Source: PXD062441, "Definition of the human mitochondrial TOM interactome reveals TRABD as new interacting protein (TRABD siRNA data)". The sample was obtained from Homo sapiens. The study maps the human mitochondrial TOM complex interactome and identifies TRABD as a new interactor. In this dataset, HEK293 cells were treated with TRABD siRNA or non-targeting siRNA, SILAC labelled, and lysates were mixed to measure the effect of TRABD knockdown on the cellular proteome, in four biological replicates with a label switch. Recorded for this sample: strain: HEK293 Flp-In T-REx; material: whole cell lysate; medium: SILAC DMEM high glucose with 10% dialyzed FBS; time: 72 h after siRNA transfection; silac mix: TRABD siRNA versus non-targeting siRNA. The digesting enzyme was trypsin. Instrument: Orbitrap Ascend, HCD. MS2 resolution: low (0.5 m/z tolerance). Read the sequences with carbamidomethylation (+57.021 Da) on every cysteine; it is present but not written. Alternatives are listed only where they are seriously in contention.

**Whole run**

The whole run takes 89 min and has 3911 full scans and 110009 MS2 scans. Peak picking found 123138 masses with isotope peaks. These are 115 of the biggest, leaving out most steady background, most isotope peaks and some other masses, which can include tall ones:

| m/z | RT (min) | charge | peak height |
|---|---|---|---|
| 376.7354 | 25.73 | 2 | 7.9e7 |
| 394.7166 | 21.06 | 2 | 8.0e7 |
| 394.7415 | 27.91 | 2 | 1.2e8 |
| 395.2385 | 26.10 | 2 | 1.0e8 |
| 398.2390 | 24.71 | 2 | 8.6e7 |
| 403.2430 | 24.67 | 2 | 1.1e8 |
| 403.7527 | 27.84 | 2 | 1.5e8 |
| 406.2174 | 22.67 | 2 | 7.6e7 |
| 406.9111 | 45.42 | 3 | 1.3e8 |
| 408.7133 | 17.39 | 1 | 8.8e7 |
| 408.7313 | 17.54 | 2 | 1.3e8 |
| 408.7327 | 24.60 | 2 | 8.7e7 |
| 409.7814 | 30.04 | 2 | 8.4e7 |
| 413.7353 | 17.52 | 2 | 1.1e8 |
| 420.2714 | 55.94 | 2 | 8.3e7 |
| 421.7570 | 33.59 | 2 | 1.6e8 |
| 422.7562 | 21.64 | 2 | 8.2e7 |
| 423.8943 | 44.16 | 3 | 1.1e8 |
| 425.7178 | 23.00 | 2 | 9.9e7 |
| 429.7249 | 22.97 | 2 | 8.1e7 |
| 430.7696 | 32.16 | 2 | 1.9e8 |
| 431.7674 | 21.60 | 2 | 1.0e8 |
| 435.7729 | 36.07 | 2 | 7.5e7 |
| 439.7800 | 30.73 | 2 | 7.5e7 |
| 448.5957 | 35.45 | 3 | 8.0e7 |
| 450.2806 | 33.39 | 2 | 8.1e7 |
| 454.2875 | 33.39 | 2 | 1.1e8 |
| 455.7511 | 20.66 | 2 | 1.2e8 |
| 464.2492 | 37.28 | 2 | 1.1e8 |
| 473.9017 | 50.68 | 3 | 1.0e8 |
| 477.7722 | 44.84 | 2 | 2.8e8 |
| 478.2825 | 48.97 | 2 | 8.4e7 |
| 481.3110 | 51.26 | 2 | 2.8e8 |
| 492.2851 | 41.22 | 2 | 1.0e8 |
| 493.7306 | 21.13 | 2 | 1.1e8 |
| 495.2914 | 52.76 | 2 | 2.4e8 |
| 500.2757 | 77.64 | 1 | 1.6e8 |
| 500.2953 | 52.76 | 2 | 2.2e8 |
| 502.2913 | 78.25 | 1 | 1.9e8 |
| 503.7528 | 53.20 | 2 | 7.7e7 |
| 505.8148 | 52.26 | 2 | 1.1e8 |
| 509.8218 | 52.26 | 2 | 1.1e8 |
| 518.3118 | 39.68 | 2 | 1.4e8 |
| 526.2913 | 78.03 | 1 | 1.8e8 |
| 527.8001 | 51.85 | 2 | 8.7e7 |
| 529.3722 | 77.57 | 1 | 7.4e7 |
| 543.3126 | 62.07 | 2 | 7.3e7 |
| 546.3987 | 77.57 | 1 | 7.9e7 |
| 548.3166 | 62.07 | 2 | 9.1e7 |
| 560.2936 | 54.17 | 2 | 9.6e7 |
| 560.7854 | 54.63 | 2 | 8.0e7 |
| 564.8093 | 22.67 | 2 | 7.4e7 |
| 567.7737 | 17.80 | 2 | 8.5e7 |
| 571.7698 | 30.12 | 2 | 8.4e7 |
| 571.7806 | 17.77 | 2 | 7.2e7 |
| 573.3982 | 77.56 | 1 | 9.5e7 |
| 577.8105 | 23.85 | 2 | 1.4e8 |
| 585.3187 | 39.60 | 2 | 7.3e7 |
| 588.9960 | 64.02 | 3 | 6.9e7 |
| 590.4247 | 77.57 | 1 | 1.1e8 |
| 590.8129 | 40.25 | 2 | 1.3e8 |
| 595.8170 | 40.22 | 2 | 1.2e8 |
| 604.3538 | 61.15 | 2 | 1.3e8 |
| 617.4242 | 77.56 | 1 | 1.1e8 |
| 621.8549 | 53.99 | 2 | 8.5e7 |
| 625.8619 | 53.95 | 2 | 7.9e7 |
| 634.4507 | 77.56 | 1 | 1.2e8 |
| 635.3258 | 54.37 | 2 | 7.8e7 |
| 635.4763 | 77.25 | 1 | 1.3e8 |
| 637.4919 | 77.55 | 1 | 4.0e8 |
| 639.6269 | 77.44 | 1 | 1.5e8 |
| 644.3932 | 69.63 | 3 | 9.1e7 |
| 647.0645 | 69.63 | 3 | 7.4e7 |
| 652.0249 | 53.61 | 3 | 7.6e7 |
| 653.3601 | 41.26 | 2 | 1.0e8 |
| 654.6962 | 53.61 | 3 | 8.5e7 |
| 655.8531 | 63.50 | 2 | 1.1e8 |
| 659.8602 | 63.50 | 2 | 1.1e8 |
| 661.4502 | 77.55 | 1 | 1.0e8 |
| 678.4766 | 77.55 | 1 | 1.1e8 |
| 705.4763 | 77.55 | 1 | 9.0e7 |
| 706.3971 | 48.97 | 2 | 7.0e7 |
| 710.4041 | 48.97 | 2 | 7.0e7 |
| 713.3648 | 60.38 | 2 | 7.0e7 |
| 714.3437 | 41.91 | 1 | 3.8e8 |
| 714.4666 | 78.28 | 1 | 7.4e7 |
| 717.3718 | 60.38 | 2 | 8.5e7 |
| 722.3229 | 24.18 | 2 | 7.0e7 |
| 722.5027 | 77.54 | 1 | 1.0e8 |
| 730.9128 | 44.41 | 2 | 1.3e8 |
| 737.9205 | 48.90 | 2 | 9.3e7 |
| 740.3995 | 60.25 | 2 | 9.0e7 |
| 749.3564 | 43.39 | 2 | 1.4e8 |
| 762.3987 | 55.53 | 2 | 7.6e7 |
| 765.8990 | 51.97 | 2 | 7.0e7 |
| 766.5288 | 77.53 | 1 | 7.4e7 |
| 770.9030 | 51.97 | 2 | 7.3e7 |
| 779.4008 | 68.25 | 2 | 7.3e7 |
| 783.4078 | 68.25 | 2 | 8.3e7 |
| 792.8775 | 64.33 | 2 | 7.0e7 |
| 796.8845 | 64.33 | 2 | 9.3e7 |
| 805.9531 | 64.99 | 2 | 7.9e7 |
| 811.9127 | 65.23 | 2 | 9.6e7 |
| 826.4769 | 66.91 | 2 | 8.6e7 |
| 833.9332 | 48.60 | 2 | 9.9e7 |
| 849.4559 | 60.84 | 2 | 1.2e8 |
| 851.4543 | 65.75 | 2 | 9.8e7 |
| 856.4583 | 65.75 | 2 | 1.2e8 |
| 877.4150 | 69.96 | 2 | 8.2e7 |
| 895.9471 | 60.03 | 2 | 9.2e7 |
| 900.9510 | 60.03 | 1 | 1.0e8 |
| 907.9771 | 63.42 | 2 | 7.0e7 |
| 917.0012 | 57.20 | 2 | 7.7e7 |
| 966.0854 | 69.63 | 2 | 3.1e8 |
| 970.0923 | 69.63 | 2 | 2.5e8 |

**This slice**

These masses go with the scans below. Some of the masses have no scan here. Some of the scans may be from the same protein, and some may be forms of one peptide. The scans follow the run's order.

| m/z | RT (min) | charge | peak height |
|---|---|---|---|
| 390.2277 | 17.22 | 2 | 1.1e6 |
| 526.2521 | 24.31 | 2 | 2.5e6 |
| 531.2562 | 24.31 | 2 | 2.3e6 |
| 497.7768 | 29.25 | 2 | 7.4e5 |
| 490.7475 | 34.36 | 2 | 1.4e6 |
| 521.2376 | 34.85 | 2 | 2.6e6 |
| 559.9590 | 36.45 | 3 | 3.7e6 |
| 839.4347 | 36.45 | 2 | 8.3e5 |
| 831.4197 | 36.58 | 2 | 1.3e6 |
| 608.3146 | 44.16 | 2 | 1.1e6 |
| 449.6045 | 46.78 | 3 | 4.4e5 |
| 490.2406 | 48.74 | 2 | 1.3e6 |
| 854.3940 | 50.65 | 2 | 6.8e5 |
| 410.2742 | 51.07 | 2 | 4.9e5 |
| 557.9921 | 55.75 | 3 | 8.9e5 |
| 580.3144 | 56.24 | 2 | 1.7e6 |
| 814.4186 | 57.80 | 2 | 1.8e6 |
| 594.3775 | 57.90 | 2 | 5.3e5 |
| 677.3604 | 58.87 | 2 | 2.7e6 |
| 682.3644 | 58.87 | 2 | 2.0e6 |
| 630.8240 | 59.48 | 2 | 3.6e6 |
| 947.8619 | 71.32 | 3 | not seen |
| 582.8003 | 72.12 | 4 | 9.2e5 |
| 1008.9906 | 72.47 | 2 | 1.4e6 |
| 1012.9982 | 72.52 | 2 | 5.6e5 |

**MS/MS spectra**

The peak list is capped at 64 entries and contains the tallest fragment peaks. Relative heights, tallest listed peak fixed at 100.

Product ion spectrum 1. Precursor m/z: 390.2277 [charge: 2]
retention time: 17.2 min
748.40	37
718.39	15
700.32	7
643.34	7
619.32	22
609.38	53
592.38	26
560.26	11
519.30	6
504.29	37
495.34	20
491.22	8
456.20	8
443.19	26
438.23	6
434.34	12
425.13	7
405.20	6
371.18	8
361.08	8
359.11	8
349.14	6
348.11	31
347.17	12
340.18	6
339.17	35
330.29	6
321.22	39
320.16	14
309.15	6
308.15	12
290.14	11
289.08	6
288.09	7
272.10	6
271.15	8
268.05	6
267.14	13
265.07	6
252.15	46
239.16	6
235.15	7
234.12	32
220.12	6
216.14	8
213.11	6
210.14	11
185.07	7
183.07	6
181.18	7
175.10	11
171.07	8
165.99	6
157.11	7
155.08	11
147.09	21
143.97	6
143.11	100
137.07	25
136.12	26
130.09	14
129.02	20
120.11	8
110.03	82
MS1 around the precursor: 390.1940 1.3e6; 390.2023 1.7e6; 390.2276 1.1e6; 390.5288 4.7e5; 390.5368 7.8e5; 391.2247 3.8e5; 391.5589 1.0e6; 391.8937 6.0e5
First choice: GINGVSPK[Label:13C(6)15N(2)] (very strong)
Protein: Large ribosomal subunit protein uL30 (RPL7, P18124)
Fragment annotation:
* 143.11 = a2
* 609.38 = y6
* 252.15 = y2
* 339.17 = y3
* 234.12 = y2-H2O
* 592.38 = y6-NH3
* 495.34 = y5
* 267.14 = b3-H2O
* 155.08 = y1
* 171.07 = b2
* 438.23 = y4

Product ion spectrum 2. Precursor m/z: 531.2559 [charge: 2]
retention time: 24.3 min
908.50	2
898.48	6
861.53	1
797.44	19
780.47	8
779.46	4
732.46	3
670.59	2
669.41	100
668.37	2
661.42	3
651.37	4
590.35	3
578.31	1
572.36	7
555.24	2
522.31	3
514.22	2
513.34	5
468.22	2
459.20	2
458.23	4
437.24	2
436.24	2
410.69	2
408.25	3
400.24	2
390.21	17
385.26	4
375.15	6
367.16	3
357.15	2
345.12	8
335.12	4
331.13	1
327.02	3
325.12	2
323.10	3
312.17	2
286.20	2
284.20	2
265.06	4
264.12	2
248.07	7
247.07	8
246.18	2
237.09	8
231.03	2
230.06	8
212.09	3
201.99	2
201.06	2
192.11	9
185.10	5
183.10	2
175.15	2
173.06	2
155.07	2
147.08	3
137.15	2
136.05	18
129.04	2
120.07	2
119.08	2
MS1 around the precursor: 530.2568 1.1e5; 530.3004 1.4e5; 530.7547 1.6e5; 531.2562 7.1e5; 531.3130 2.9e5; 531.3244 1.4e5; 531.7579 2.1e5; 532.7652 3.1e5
First choice: YTQPNICR[Label:13C(6)15N(4)] (very strong)
Protein: DNA replication licensing factor MCM6 (MCM6, Q14566)
Fragment annotation:
* 669.41 = y5
* 797.44 = y6
* 237.09 = a2
* 345.12 = y2
* 780.47 = y6-NH3
* 247.07 = b2-H2O
* 572.36 = y4
* 898.48 = y7
* 375.15 = b3-H2O
* 185.10 = y1
* 458.23 = y3
* 651.37 = y5-H2O
* 265.06 = b2
* 522.31 = parent-H2O^2+
* 670.59 = y5 isotope
* 459.20 = y3 isotope

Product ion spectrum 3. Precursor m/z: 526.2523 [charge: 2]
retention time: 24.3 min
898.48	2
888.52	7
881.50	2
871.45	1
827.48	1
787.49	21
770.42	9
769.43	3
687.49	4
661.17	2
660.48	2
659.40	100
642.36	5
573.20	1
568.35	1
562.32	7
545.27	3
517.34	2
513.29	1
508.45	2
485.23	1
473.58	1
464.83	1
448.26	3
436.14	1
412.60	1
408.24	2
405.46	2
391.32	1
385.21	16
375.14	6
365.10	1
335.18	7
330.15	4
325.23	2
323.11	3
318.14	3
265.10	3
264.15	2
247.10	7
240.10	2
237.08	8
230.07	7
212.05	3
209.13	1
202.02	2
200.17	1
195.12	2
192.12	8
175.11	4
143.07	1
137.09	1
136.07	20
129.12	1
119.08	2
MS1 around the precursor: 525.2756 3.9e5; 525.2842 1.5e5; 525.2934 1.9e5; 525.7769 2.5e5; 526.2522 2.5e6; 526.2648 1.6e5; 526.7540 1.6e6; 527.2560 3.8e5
Compared with scan 2, the neutral mass is about 10.01 Da lighter. Recurring here: scan 2's b2. Moved by the same mass: scan 2's y1 to 175.11, y2 to 335.18, y3 to 448.26, y4 to 562.32, y5 to 659.40.
First choice: YTQPNICR (very strong)
Protein: DNA replication licensing factor MCM6 (MCM6, Q14566)
Fragment annotation:
* 659.40 = y5
* 787.49 = y6
* 770.42 = y6-NH3
* 237.08 = a2
* 335.18 = y2
* 247.10 = b2-H2O
* 888.52 = y7
* 562.32 = y4
* 375.14 = b3-H2O
* 642.36 = y5-NH3
* 175.11 = y1
* 330.15 = y5^2+
* 265.10 = b2
* 448.26 = y3
* 545.27 = y4-NH3
* 769.43 = y6-H2O
* 318.14 = y2-NH3
* 660.48 = y5 isotope

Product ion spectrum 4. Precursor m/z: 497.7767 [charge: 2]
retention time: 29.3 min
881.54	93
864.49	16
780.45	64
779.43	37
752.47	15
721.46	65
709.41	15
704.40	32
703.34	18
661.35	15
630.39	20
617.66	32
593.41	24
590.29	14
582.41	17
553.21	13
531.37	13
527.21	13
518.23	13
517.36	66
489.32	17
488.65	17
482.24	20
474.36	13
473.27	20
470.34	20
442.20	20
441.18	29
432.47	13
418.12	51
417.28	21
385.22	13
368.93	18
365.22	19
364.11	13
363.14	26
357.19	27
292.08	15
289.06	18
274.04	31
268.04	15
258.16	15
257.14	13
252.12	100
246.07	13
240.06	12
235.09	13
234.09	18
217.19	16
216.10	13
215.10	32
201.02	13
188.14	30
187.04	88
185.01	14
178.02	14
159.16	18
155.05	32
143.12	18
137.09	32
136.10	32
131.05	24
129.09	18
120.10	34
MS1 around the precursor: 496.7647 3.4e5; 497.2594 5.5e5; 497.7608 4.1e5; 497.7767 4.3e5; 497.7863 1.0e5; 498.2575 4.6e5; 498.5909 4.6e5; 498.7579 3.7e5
First choice: ICQEVLPK[Label:13C(6)15N(2)] (very strong)
Protein: Protein NipSnap homolog 2 (NIPSNAP2, O75323)
Fragment annotation:
* 252.12 = y2
* 881.54 = y7
* 721.46 = y6
* 155.05 = y1
* 274.04 = b2
* 593.41 = y5
* 630.39 = b5
* 365.22 = y3
* 488.65 = parent-H2O^2+
* 864.49 = y7-NH3
* 531.37 = b4
* 246.07 = a2
* 385.22 = b3-NH3

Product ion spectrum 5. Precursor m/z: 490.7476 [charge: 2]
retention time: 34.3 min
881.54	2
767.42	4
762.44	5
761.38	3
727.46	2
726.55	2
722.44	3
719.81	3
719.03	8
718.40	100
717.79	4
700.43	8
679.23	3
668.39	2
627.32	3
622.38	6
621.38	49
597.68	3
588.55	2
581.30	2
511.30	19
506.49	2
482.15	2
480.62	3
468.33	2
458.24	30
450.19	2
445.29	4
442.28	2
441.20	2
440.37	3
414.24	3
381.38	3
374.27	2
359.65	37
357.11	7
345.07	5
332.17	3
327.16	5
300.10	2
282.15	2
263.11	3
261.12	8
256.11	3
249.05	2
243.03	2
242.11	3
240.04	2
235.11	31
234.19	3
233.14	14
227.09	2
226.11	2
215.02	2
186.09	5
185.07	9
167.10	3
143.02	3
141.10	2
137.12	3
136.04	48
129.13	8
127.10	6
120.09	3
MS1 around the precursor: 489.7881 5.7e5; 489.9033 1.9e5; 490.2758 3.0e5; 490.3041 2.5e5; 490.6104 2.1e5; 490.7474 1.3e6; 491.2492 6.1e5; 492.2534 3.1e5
First choice: VYPYLCR[Label:13C(6)15N(4)] (very strong)
Protein: DNA replication licensing factor MCM6 (MCM6, Q14566)
Fragment annotation:
* 718.40 = y5
* 621.38 = y4
* 136.04 = imm. Y
* 359.65 = y5^2+
* 235.11 = a2
* 458.24 = y3
* 185.07 = y1
* 700.43 = y5-H2O
* 622.38 = y4 isotope
* 327.16 = y2-H2O
* 345.07 = y2
* 167.10 = y1-H2O
* 332.17 = a3
* 263.11 = b2
* 881.54 = y6

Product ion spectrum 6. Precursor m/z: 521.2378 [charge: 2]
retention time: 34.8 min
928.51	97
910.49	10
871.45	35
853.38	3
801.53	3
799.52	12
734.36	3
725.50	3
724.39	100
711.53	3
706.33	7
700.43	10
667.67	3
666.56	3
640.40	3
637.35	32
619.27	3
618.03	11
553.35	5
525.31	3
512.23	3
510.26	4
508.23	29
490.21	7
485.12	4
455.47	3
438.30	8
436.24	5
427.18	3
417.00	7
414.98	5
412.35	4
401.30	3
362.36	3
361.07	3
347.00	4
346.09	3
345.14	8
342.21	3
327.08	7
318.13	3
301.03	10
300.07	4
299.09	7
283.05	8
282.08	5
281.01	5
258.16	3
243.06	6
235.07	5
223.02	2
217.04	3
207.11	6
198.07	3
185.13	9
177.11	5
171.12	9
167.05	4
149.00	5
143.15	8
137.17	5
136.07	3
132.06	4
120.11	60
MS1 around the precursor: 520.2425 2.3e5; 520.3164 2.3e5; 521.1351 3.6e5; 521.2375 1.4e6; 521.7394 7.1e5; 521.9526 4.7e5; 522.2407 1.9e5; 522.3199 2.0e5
First choice: LGFSEYCR[Label:13C(6)15N(4)] (very strong)
Protein: DNA replication licensing factor MCM6 (MCM6, Q14566)
Fragment annotation:
* 724.39 = y5
* 928.51 = y7
* 120.11 = imm. F
* 871.45 = y6
* 637.35 = y4
* 508.23 = y3
* 910.49 = y7-H2O
* 171.12 = b2
* 185.13 = y1
* 143.15 = a2
* 345.14 = y2
* 706.33 = y5-H2O
* 490.21 = y3-H2O
* 436.24 = y6^2+
* 725.50 = y5 isotope
* 318.13 = b3
* 136.07 = imm. Y
* 853.38 = y6-H2O

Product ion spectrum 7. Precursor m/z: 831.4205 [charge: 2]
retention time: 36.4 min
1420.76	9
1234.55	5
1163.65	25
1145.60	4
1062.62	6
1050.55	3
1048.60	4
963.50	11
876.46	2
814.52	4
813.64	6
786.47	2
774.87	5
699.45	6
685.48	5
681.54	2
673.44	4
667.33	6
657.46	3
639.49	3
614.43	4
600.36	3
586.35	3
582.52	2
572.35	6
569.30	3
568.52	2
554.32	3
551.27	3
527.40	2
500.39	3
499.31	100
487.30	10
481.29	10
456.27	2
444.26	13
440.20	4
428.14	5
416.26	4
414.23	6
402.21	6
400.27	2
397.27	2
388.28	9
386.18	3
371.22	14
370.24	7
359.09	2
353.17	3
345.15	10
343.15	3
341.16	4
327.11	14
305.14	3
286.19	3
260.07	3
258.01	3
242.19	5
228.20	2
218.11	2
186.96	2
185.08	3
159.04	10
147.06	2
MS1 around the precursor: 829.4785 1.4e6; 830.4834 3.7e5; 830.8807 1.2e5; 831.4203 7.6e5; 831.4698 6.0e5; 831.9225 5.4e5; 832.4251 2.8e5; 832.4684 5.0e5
First choice: LKGEATVSFDDPPSAK (very strong)
Protein: RNA-binding protein FUS (FUS, P35637)
Fragment annotation:
* 499.31 = y5 or b5
* 1163.65 = y11 or b11
* 963.50 = y9
* 481.29 = b5-H2O or y5-H2O
* 1420.76 = y14
* 1062.62 = y10
* 572.35 = a6
* 402.21 = y4
* 699.45 = b7
* 1234.55 = y12
* 774.87 = y15^2+
* 242.19 = b2
* 428.14 = b4
* 614.43 = y6
* 1048.60 = b10
* 600.36 = b6
* 305.14 = y3
* 218.11 = y2
* 400.27 = a4
* 786.47 = b8
* 147.06 = y1
* 876.46 = y8
* 681.54 = b7-H2O

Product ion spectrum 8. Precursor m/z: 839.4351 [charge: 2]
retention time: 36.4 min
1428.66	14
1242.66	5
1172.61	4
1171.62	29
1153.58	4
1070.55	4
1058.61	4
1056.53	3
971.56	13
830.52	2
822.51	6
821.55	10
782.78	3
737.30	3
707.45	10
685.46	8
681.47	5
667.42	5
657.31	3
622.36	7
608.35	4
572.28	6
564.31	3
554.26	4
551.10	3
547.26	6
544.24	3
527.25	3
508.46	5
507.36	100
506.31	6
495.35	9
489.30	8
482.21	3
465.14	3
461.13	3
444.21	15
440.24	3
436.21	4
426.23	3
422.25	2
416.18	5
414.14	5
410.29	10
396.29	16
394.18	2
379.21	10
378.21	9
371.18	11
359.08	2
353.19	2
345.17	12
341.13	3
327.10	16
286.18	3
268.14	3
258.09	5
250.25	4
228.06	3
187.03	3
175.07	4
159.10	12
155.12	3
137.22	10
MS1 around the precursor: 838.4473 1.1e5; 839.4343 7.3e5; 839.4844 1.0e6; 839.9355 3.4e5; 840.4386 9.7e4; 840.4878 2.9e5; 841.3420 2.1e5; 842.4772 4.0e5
First choice: LK[Label:13C(6)15N(2)]GEATVSFDDPPSAK[Label:13C(6)15N(2)] (very strong)
Protein: RNA-binding protein FUS (FUS, P35637)
Fragment annotation:
* 507.36 = y5 or b5
* 1171.62 = y11 or b11
* 1428.66 = y14
* 971.56 = y9
* 137.22 = y1-H2O
* 410.29 = y4
* 707.45 = b7
* 489.30 = b5-H2O or y5-H2O
* 622.36 = y6
* 1242.66 = y12
* 1070.55 = y10
* 608.35 = b6
* 250.25 = b2
* 436.21 = b4
* 1056.53 = b10
* 155.12 = y1
* 737.30 = y7
* 830.52 = parent-H2O^2+

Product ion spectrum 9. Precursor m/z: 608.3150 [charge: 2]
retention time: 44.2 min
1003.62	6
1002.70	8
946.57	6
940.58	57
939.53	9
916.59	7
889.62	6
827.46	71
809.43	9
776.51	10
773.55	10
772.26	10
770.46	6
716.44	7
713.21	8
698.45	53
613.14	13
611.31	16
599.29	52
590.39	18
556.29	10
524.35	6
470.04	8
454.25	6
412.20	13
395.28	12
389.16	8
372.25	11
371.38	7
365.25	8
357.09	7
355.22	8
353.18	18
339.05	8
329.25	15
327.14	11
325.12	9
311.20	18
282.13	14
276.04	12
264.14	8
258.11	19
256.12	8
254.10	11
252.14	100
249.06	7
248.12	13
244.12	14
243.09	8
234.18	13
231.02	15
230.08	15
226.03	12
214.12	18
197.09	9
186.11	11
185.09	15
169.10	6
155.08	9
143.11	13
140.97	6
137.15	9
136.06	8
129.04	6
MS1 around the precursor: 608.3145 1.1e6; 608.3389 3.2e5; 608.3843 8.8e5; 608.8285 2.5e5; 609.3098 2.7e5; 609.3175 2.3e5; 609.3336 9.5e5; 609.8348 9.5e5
First choice: QFLESSELPR[Label:13C(6)15N(4)] (very strong)
Protein: Sorting nexin-2 (SNX2, O60749)
Fragment annotation:
* 827.46 = y7
* 940.58 = y8
* 698.45 = y6
* 599.29 = parent-H2O^2+
* 258.11 = b2-H2O
* 611.31 = y5
* 185.09 = y1
* 282.13 = y2
* 248.12 = a2
* 276.04 = b2
* 395.28 = y3
* 372.25 = b3-NH3
* 809.43 = y7-H2O
* 389.16 = b3
* 264.14 = y2-H2O
* 524.35 = y4

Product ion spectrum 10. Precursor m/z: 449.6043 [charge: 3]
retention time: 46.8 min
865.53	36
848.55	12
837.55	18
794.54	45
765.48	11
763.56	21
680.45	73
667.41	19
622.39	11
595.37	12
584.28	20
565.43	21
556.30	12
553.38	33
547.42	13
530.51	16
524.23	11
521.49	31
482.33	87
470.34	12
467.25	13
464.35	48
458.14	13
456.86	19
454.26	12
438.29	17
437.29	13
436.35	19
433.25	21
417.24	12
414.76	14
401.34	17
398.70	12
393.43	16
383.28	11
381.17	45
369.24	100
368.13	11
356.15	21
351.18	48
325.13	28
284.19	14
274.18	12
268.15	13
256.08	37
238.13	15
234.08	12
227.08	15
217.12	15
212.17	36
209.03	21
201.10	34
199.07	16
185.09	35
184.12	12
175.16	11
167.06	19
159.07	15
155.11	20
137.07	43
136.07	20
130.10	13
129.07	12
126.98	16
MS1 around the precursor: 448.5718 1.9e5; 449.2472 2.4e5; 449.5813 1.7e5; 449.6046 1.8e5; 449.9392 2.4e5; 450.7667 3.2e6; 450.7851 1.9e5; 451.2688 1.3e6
First choice: R[Label:13C(6)15N(4)]IALTDNALIAR[Label:13C(6)15N(4)] (very strong)
Protein: Large ribosomal subunit protein uL30 (RPL7, P18124)
Fragment annotation:
* 369.24 = y3
* 482.33 = y4
* 680.45 = b6
* 464.35 = b4
* 351.18 = b3
* 794.54 = b7
* 256.08 = y2
* 865.53 = b8
* 185.09 = y1
* 553.38 = y5
* 565.43 = b5
* 433.25 = b8^2+ or y8-H2O^2+
* 436.35 = a4
* 667.41 = y6
* 238.13 = y2-H2O
* 547.42 = b5-H2O

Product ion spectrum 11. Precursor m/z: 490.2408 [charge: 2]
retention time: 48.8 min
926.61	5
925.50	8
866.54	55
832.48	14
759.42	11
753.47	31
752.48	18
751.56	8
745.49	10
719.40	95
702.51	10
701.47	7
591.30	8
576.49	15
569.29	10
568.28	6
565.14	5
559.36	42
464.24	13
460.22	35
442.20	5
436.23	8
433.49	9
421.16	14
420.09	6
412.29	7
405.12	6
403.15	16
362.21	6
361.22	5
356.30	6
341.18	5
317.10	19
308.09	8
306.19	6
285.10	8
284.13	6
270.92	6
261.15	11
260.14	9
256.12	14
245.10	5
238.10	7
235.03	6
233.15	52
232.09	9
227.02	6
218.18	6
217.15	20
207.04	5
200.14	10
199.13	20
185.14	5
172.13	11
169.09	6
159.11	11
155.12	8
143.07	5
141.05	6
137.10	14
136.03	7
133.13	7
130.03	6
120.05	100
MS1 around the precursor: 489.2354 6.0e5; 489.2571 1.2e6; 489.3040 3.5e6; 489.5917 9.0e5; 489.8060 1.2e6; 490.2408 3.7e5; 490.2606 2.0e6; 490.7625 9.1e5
First choice: FSWFAGEK[Label:13C(6)15N(2)] (very strong)
Protein: Glutathione S-transferase Mu 3 (GSTM3, P21266)
Fragment annotation:
* 559.36 = y5
* 217.15 = b2-H2O
* 403.15 = b3-H2O
* 832.48 = y7
* 137.10 = y1-H2O
* 421.16 = b3
* 159.11 = imm. W
* 745.49 = y6
* 155.12 = y1
* 412.29 = y4
* 568.28 = b4
* 284.13 = y2
* 235.03 = b2
* 341.18 = y3

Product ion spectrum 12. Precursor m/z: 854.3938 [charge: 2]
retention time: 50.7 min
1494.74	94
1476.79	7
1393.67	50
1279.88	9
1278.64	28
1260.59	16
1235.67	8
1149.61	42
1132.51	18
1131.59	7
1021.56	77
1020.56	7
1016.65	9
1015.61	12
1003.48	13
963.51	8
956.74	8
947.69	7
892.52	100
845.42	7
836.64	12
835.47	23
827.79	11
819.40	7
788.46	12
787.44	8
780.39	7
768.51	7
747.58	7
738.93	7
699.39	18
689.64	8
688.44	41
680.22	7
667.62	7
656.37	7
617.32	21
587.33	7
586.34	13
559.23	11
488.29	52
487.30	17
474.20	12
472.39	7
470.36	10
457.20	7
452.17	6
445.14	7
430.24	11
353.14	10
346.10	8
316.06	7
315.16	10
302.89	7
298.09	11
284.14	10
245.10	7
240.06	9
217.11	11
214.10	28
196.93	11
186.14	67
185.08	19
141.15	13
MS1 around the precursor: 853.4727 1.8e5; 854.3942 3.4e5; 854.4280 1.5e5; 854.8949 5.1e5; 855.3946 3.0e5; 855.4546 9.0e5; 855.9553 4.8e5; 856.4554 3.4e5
First choice: NVTDEQEGFAEGFVR[Label:13C(6)15N(4)] (very strong)
Protein: Transcription factor Jun (JUN, P05412)
Fragment annotation:
* 892.52 = y8
* 1494.74 = y13
* 1021.56 = y9
* 186.14 = a2
* 488.29 = y4
* 1393.67 = y12
* 1149.61 = y10
* 688.44 = y6
* 214.10 = b2
* 1278.64 = y11
* 835.47 = y7
* 617.32 = y5
* 185.08 = y1
* 1132.51 = y10-NH3
* 1260.59 = b12-NH3 or y11-H2O
* 1003.48 = b9-NH3 or y9-H2O
* 788.46 = y14-H2O^2+ or a7
* 836.64 = y7 isotope
* 430.24 = b4
* 298.09 = b3-NH3
* 559.23 = b5
* 315.16 = b3
* 284.14 = y2
* 470.36 = y4-H2O
* 689.64 = y6 isotope
* 1020.56 = b9
* 738.93 = y13-H2O^2+
* 1476.79 = y13-H2O
* 1131.59 = y10-H2O

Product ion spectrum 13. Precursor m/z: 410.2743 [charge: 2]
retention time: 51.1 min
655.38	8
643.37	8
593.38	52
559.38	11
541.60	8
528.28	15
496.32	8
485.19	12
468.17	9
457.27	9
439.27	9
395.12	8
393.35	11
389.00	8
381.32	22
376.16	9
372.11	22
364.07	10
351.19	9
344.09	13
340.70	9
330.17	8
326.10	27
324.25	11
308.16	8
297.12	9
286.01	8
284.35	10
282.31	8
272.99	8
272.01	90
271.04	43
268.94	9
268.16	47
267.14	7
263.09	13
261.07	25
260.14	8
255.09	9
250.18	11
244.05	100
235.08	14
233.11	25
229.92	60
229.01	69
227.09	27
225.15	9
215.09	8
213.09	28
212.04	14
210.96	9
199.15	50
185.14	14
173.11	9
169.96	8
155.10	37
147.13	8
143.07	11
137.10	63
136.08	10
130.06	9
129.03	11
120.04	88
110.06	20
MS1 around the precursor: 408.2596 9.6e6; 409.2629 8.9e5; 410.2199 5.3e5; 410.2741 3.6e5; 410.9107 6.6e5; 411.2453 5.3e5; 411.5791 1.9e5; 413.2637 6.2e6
First choice: ILPDILK[Label:13C(6)15N(2)] (very strong)
Protein: Cystathionine beta-synthase (CBS, P35520)
Fragment annotation:
* 137.10 = y1-H2O
* 593.38 = y5
* 199.15 = a2
* 268.16 = y2
* 155.10 = y1
* 227.09 = b2
* 381.32 = y3
* 250.18 = y2-H2O
* 324.25 = b3
* 439.27 = b4
* 297.12 = y5^2+
* 496.32 = y4

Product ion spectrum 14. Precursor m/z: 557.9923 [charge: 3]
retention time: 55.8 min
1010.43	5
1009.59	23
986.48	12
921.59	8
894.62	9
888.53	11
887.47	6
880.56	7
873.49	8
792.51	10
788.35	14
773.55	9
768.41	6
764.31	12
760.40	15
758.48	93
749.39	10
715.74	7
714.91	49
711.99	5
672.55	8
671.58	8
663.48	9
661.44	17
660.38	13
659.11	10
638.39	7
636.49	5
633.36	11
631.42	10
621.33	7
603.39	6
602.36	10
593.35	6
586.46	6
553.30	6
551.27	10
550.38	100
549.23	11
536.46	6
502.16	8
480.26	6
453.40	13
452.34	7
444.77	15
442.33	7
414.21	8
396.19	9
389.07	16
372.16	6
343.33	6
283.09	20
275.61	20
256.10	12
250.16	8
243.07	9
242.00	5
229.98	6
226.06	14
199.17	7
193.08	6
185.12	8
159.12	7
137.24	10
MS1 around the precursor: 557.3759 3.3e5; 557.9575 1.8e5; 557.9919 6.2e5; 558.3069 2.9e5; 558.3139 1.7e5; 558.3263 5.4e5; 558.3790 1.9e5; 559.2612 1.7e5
First choice: LK[Label:13C(6)15N(2)]PQYLEELPGQLK[Label:13C(6)15N(2)] (very strong)
Protein: Glutathione S-transferase Mu 3 (GSTM3, P21266)
Fragment annotation:
* 550.38 = y5
* 1009.59 = b8
* 275.61 = y5^2+
* 453.40 = y4
* 551.27 = y5 isotope
* 137.24 = y1-H2O
* 792.51 = y7
* 663.48 = y6 or y11^2+
* 396.19 = y3
* 921.59 = y8
* 638.39 = b5
* 452.34 = y8-H2O^2+
* 880.56 = b7
* 621.33 = b5-NH3
* 1010.43 = b8 isotope
* 711.99 = y12^2+

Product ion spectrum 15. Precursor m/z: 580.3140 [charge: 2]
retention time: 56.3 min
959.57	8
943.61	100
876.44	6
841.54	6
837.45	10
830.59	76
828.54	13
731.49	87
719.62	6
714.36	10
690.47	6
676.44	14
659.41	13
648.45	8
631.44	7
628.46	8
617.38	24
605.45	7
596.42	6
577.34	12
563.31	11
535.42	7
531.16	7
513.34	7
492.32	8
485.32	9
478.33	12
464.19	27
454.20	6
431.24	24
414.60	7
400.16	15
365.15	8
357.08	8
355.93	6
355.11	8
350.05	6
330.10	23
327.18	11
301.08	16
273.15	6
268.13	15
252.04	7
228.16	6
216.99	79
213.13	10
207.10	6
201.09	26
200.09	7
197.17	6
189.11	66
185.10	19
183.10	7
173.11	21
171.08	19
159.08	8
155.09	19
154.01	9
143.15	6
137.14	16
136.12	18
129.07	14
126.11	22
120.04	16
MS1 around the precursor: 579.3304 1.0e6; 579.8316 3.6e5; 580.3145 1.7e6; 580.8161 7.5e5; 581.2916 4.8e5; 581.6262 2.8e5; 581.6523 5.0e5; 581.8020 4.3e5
First choice: SELVNWYLK[Label:13C(6)15N(2)] (very strong)
Protein: DNA replication licensing factor MCM6 (MCM6, Q14566)
Fragment annotation:
* 943.61 = y7
* 731.49 = y5
* 216.99 = b2
* 830.59 = y6
* 189.11 = a2
* 431.24 = y3
* 617.38 = y4
* 330.10 = b3
* 155.09 = y1
* 136.12 = imm. Y
* 268.13 = y2
* 714.36 = y5-NH3
* 159.08 = imm. W

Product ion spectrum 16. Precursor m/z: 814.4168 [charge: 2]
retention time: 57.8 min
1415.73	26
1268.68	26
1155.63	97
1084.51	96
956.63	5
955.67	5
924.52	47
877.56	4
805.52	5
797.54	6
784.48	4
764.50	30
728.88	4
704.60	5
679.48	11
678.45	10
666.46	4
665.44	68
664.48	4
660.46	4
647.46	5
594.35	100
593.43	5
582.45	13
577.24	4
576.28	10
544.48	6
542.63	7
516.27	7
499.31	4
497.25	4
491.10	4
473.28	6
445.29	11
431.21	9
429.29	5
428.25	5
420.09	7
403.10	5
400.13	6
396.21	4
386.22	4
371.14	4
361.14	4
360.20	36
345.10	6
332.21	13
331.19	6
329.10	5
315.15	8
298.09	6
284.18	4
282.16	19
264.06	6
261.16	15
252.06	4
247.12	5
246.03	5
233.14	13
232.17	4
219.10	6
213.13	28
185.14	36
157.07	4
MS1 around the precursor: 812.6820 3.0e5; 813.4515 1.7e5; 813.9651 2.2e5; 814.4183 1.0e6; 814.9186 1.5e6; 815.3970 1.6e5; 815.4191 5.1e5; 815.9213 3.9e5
First choice: LVFLACCVAPTNPR[Label:13C(6)15N(4)] (very strong)
Protein: DNA replication licensing factor MCM6 (MCM6, Q14566)
Fragment annotation:
* 594.35 = y5
* 1155.63 = y10
* 1084.51 = y9
* 665.44 = y6
* 924.52 = y8
* 360.20 = b3
* 185.14 = y1
* 764.50 = y7
* 213.13 = b2
* 1415.73 = y12
* 1268.68 = y11
* 282.16 = y2
* 332.21 = a3
* 445.29 = a4
* 576.28 = y5-H2O
* 473.28 = b4
* 544.48 = b5
* 805.52 = parent-H2O^2+
* 647.46 = y6-H2O
* 497.25 = y4
* 666.46 = y6 isotope
* 396.21 = y3
* 361.14 = b3 isotope

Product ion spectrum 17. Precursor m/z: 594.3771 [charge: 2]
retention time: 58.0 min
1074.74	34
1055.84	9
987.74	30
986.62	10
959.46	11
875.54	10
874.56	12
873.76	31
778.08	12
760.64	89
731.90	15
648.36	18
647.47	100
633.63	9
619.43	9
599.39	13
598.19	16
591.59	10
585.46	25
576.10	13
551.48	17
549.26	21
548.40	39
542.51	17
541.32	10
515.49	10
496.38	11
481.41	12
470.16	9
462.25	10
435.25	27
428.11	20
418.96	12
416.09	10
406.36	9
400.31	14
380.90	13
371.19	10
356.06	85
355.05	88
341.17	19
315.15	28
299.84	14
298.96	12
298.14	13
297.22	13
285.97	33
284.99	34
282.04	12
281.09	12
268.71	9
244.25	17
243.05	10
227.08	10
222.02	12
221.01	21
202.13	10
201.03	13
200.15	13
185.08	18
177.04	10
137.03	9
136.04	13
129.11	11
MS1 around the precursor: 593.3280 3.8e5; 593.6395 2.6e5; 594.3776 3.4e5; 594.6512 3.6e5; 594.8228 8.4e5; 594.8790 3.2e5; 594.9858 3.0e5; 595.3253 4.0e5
First choice: ISNLIVLHLR[Label:13C(6)15N(4)] (very strong)
Protein: DNA replication licensing factor MCM6 (MCM6, Q14566)
Fragment annotation:
* 647.47 = y5
* 760.64 = y6
* 548.40 = y4
* 1074.74 = y9
* 873.76 = y7
* 987.74 = y8
* 315.15 = b3
* 435.25 = y3
* 585.46 = parent-H2O^2+
* 428.11 = b4
* 185.08 = y1
* 648.36 = y5 isotope
* 400.31 = a4
* 297.22 = b3-H2O
* 380.90 = y6^2+
* 541.32 = b5
* 986.62 = b9-NH3

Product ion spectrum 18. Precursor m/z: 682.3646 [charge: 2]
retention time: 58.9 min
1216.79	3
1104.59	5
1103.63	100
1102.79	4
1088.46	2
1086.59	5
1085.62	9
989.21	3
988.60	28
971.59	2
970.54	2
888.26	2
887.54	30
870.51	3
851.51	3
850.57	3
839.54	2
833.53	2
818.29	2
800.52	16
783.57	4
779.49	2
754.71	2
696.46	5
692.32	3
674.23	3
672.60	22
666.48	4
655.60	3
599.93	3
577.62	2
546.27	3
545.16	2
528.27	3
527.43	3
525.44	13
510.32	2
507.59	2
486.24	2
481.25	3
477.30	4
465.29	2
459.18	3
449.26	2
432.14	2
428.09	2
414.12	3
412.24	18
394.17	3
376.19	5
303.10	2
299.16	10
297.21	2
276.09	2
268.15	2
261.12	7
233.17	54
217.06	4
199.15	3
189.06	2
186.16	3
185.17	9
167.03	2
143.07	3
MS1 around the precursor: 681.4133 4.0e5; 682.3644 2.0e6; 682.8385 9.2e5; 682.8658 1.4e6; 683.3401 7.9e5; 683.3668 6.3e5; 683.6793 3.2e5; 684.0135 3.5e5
First choice: FIDTSQFILNR[Label:13C(6)15N(4)] (very strong)
Protein: Mitochondrial import inner membrane translocase subunit Tim8 A (TIMM8A, O60220)
Fragment annotation:
* 1103.63 = y9
* 233.17 = a2
* 887.54 = y7
* 988.60 = y8
* 672.60 = y5
* 412.24 = y3
* 800.52 = y6
* 525.44 = y4
* 299.16 = y2
* 1085.62 = y9-H2O
* 185.17 = y1
* 261.12 = b2
* 376.19 = b3
* 1104.59 = y9 isotope
* 783.57 = y6-NH3
* 477.30 = b4
* 1216.79 = y10
* 692.32 = b6
* 870.51 = y7-NH3
* 546.27 = b5-H2O
* 459.18 = b4-H2O
* 971.59 = y8-NH3
* 839.54 = b7
* 449.26 = a4
* 970.54 = y8-H2O

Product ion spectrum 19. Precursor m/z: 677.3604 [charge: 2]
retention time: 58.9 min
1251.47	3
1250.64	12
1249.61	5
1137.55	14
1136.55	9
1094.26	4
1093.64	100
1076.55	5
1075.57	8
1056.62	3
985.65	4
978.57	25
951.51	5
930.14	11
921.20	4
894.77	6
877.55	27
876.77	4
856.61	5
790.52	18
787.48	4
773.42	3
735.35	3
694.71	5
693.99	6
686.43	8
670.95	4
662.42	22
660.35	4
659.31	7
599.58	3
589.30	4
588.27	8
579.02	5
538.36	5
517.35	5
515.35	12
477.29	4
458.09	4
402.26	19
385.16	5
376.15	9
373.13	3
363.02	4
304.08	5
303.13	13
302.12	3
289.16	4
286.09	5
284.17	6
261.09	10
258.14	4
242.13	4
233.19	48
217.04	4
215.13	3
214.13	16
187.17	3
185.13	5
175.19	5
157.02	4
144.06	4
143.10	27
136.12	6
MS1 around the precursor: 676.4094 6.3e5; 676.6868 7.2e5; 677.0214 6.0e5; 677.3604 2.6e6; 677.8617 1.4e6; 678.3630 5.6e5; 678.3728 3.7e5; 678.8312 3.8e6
Compared with scan 18, this peptide measures about 10.01 Da lighter. Shared peaks include scan 18's b2, b3 and b4. Shifted by that mass: scan 18's y1 to 175.19, y2 to 289.16, y3 to 402.26, y4 to 515.35, y5 to 662.42.
First choice: FIDTSQFILNR (very strong)
Protein: Mitochondrial import inner membrane translocase subunit Tim8 A (TIMM8A, O60220)
Fragment annotation:
* 1093.64 = y9
* 233.19 = a2
* 877.55 = y7
* 978.57 = y8
* 662.42 = y5
* 402.26 = y3
* 790.52 = y6
* 515.35 = y4
* 261.09 = b2
* 376.15 = b3
* 1075.57 = y9-H2O
* 175.19 = y1
* 385.16 = y3-NH3
* 477.29 = b4
* 289.16 = y2
* 773.42 = y6-NH3

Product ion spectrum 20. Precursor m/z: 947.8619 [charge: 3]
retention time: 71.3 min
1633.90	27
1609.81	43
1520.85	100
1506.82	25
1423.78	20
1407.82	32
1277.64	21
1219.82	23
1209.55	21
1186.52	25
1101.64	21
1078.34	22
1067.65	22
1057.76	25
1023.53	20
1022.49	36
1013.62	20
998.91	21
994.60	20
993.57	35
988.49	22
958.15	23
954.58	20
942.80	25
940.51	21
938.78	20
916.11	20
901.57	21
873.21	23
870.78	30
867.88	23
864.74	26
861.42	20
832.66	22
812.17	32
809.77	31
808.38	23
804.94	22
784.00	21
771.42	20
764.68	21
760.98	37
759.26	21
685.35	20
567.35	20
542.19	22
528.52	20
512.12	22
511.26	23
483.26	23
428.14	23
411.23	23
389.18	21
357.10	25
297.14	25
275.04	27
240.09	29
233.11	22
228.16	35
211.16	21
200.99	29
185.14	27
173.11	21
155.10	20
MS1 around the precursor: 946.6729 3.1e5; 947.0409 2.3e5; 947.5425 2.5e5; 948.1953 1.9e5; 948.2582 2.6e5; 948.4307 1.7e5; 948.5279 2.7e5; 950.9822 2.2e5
First choice: VQELGLSAPLTVLPTITCGHTIEILR[Label:13C(6)15N(4)] (strong)
Protein: Cystathionine beta-synthase (CBS, P35520)
Fragment annotation:
* 1520.85 = y13
* 1022.49 = y18^2+
* 228.16 = b2
* 185.14 = y1
* 1633.90 = y14
* 357.10 = b3
* 411.23 = y3
* 867.88 = b17^2+
* 211.16 = b2-NH3
* 1101.64 = y20^2+
* 1209.55 = y10
* 1013.62 = y18-H2O^2+
* 1423.78 = y12

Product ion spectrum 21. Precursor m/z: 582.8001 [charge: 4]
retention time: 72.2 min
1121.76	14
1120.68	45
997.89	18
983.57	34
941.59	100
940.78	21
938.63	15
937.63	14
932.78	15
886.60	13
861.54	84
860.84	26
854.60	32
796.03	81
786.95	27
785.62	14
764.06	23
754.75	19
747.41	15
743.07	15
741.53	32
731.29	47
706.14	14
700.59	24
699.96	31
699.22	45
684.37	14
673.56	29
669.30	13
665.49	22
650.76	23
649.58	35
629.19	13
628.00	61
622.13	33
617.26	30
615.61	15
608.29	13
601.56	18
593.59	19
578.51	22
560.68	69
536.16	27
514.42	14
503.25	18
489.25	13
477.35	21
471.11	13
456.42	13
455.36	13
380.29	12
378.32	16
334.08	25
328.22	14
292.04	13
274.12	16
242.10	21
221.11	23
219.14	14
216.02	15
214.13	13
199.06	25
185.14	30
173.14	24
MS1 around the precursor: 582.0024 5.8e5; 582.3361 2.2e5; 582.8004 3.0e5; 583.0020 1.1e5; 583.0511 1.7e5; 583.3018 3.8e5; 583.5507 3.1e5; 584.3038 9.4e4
First choice: YGIICMEDLIHEIYTVGK[Label:13C(6)15N(2)]R[Label:13C(6)15N(4)] (very strong)
Protein: Large ribosomal subunit protein uL30 (RPL7, P18124)
Fragment annotation:
* 941.59 = y15^2+
* 861.54 = y14^2+
* 796.03 = y13^2+
* 560.68 = y9^2+
* 628.00 = y15^3+
* 731.29 = y12^2+
* 1120.68 = y9
* 983.57 = y8
* 854.60 = y7
* 741.53 = y6
* 617.26 = y10^2+
* 185.14 = y1
* 673.56 = b11^2+
* 221.11 = b2
* 477.35 = y4
* 997.89 = y16^2+
* 378.32 = y3
* 785.62 = b13-H2O^2+
* 1121.76 = y9 isotope

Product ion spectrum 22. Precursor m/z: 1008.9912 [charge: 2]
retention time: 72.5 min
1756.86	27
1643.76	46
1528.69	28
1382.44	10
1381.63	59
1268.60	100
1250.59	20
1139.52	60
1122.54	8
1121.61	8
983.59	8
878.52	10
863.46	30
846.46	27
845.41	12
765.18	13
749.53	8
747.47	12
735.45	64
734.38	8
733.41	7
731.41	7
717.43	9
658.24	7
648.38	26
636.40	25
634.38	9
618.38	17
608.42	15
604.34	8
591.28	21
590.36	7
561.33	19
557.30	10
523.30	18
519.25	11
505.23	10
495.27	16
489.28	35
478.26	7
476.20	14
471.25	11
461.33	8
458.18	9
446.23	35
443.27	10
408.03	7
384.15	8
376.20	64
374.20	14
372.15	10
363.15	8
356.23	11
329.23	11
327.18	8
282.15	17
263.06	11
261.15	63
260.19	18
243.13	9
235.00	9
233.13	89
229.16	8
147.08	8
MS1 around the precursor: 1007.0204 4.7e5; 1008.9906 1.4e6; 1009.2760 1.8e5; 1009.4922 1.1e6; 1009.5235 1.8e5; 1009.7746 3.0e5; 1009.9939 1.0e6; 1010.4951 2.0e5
First choice: LFLDFLEEFQSSDGEIK (very strong)
Protein: DNA replication licensing factor MCM6 (MCM6, Q14566)
Fragment annotation:
* 1268.60 = y11
* 233.13 = a2
* 735.45 = y7
* 261.15 = b2
* 1139.52 = y10
* 1381.63 = y12
* 1643.76 = y14
* 446.23 = y4
* 489.28 = b4
* 863.46 = y8
* 1528.69 = y13
* 846.46 = y8-NH3
* 1756.86 = y15
* 648.38 = y6
* 636.40 = b5
* 1250.59 = y11-H2O
* 561.33 = y5
* 260.19 = y2
* 618.38 = b5-H2O
* 608.42 = a5
* 374.20 = b3
* 765.18 = y13^2+
* 845.41 = y8-H2O
* 471.25 = b4-H2O
* 356.23 = b3-H2O
* 878.52 = b7
* 1382.44 = y12 isotope
* 372.15 = y3-NH3
* 717.43 = y7-H2O
* 243.13 = b2-H2O
* 1121.61 = y10-H2O
* 147.08 = y1
* 749.53 = b6
* 461.33 = a4
* 731.41 = b6-H2O

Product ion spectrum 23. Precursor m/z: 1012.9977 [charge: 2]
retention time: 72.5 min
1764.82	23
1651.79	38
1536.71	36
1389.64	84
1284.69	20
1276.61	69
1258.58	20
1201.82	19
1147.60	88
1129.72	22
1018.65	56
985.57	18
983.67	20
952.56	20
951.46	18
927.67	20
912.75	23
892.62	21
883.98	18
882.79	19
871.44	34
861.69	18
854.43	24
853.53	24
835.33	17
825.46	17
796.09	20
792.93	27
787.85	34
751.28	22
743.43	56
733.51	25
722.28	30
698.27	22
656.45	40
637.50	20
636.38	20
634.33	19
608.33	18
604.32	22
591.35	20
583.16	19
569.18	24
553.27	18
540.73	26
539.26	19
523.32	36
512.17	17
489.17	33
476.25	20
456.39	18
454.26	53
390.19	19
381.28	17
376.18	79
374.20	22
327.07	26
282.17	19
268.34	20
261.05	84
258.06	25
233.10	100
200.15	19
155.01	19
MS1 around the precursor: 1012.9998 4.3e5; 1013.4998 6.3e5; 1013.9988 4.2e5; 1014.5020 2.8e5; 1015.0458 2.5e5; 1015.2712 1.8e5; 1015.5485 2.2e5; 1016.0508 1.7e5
Relative to scan 22, the neutral mass is about 8.01 Da heavier. The peaks in common include that scan's b2, b3, b4 and b5. Moved by the same mass: that scan's y1 to 155.01, y2 to 268.34, y4 to 454.26, y5 to 569.18, y6 to 656.45.
First choice: LFLDFLEEFQSSDGEIK[Label:13C(6)15N(2)] (very strong)
Protein: DNA replication licensing factor MCM6 (MCM6, Q14566)
Fragment annotation:
* 233.10 = a2
* 1147.60 = y10
* 261.05 = b2
* 1389.64 = y12
* 1276.61 = y11
* 743.43 = y7
* 1018.65 = y9
* 454.26 = y4
* 656.45 = y6
* 1651.79 = y14
* 1536.71 = y13
* 871.44 = y8
* 489.17 = b4
* 854.43 = y8-NH3
* 569.18 = y5
* 1764.82 = y15
* 374.20 = b3
* 1258.58 = y11-H2O
* 636.38 = b5
* 268.34 = y2
* 155.01 = y1
* 882.79 = y15^2+
* 608.33 = a5

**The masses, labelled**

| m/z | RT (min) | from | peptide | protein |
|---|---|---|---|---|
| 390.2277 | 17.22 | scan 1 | GINGVSPK[Label:13C(6)15N(2)] | RPL7 |
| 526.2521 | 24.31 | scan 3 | YTQPNICR | MCM6 |
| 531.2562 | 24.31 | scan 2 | YTQPNICR[Label:13C(6)15N(4)] | MCM6 |
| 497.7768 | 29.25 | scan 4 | ICQEVLPK[Label:13C(6)15N(2)] | NIPSNAP2 |
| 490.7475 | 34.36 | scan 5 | VYPYLCR[Label:13C(6)15N(4)] | MCM6 |
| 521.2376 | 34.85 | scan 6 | LGFSEYCR[Label:13C(6)15N(4)] | MCM6 |
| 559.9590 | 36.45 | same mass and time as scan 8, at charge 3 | LK[Label:13C(6)15N(2)]GEATVSFDDPPSAK[Label:13C(6)15N(2)] | FUS |
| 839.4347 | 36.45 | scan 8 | LK[Label:13C(6)15N(2)]GEATVSFDDPPSAK[Label:13C(6)15N(2)] | FUS |
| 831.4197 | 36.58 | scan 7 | LKGEATVSFDDPPSAK | FUS |
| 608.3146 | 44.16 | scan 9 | QFLESSELPR[Label:13C(6)15N(4)] | SNX2 |
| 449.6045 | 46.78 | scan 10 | R[Label:13C(6)15N(4)]IALTDNALIAR[Label:13C(6)15N(4)] | RPL7 |
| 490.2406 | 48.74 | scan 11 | FSWFAGEK[Label:13C(6)15N(2)] | GSTM3 |
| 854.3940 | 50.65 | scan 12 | NVTDEQEGFAEGFVR[Label:13C(6)15N(4)] | JUN |
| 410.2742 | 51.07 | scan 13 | ILPDILK[Label:13C(6)15N(2)] | CBS |
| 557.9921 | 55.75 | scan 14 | LK[Label:13C(6)15N(2)]PQYLEELPGQLK[Label:13C(6)15N(2)] | GSTM3 |
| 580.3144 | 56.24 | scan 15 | SELVNWYLK[Label:13C(6)15N(2)] | MCM6 |
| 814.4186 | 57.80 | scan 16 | LVFLACCVAPTNPR[Label:13C(6)15N(4)] | MCM6 |
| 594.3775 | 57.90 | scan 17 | ISNLIVLHLR[Label:13C(6)15N(4)] | MCM6 |
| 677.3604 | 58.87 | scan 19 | FIDTSQFILNR | TIMM8A |
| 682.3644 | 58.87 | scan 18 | FIDTSQFILNR[Label:13C(6)15N(4)] | TIMM8A |
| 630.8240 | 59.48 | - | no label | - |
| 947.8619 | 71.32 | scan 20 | VQELGLSAPLTVLPTITCGHTIEILR[Label:13C(6)15N(4)] | CBS |
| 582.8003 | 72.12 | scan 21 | YGIICMEDLIHEIYTVGK[Label:13C(6)15N(2)]R[Label:13C(6)15N(4)] | RPL7 |
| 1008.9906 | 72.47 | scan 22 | LFLDFLEEFQSSDGEIK | MCM6 |
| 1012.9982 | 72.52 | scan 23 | LFLDFLEEFQSSDGEIK[Label:13C(6)15N(2)] | MCM6 |

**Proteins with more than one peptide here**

- Scans 1, 10 and 21: 3 peptides of Large ribosomal subunit protein uL30 (RPL7, P18124). These scans cover residues 97-104, 166-177 and 182-200 of its 248 residues.
- Scans 2, 3, 5, 6, 15, 16, 17, 22 and 23: 7 peptides of DNA replication licensing factor MCM6 (MCM6, Q14566). These scans cover residues 29-45, 86-92, 174-181, 296-309, 715-732 and 746-754 of its 821 residues.
- Scans 11 and 14: 2 peptides of Glutathione S-transferase Mu 3 (GSTM3, P21266). These scans cover residues 127-140 and 149-156 of its 225 residues.
- Scans 13 and 20: 2 peptides of Cystathionine beta-synthase (CBS, P35520). These scans cover residues 76-82 and 414-439 of its 551 residues.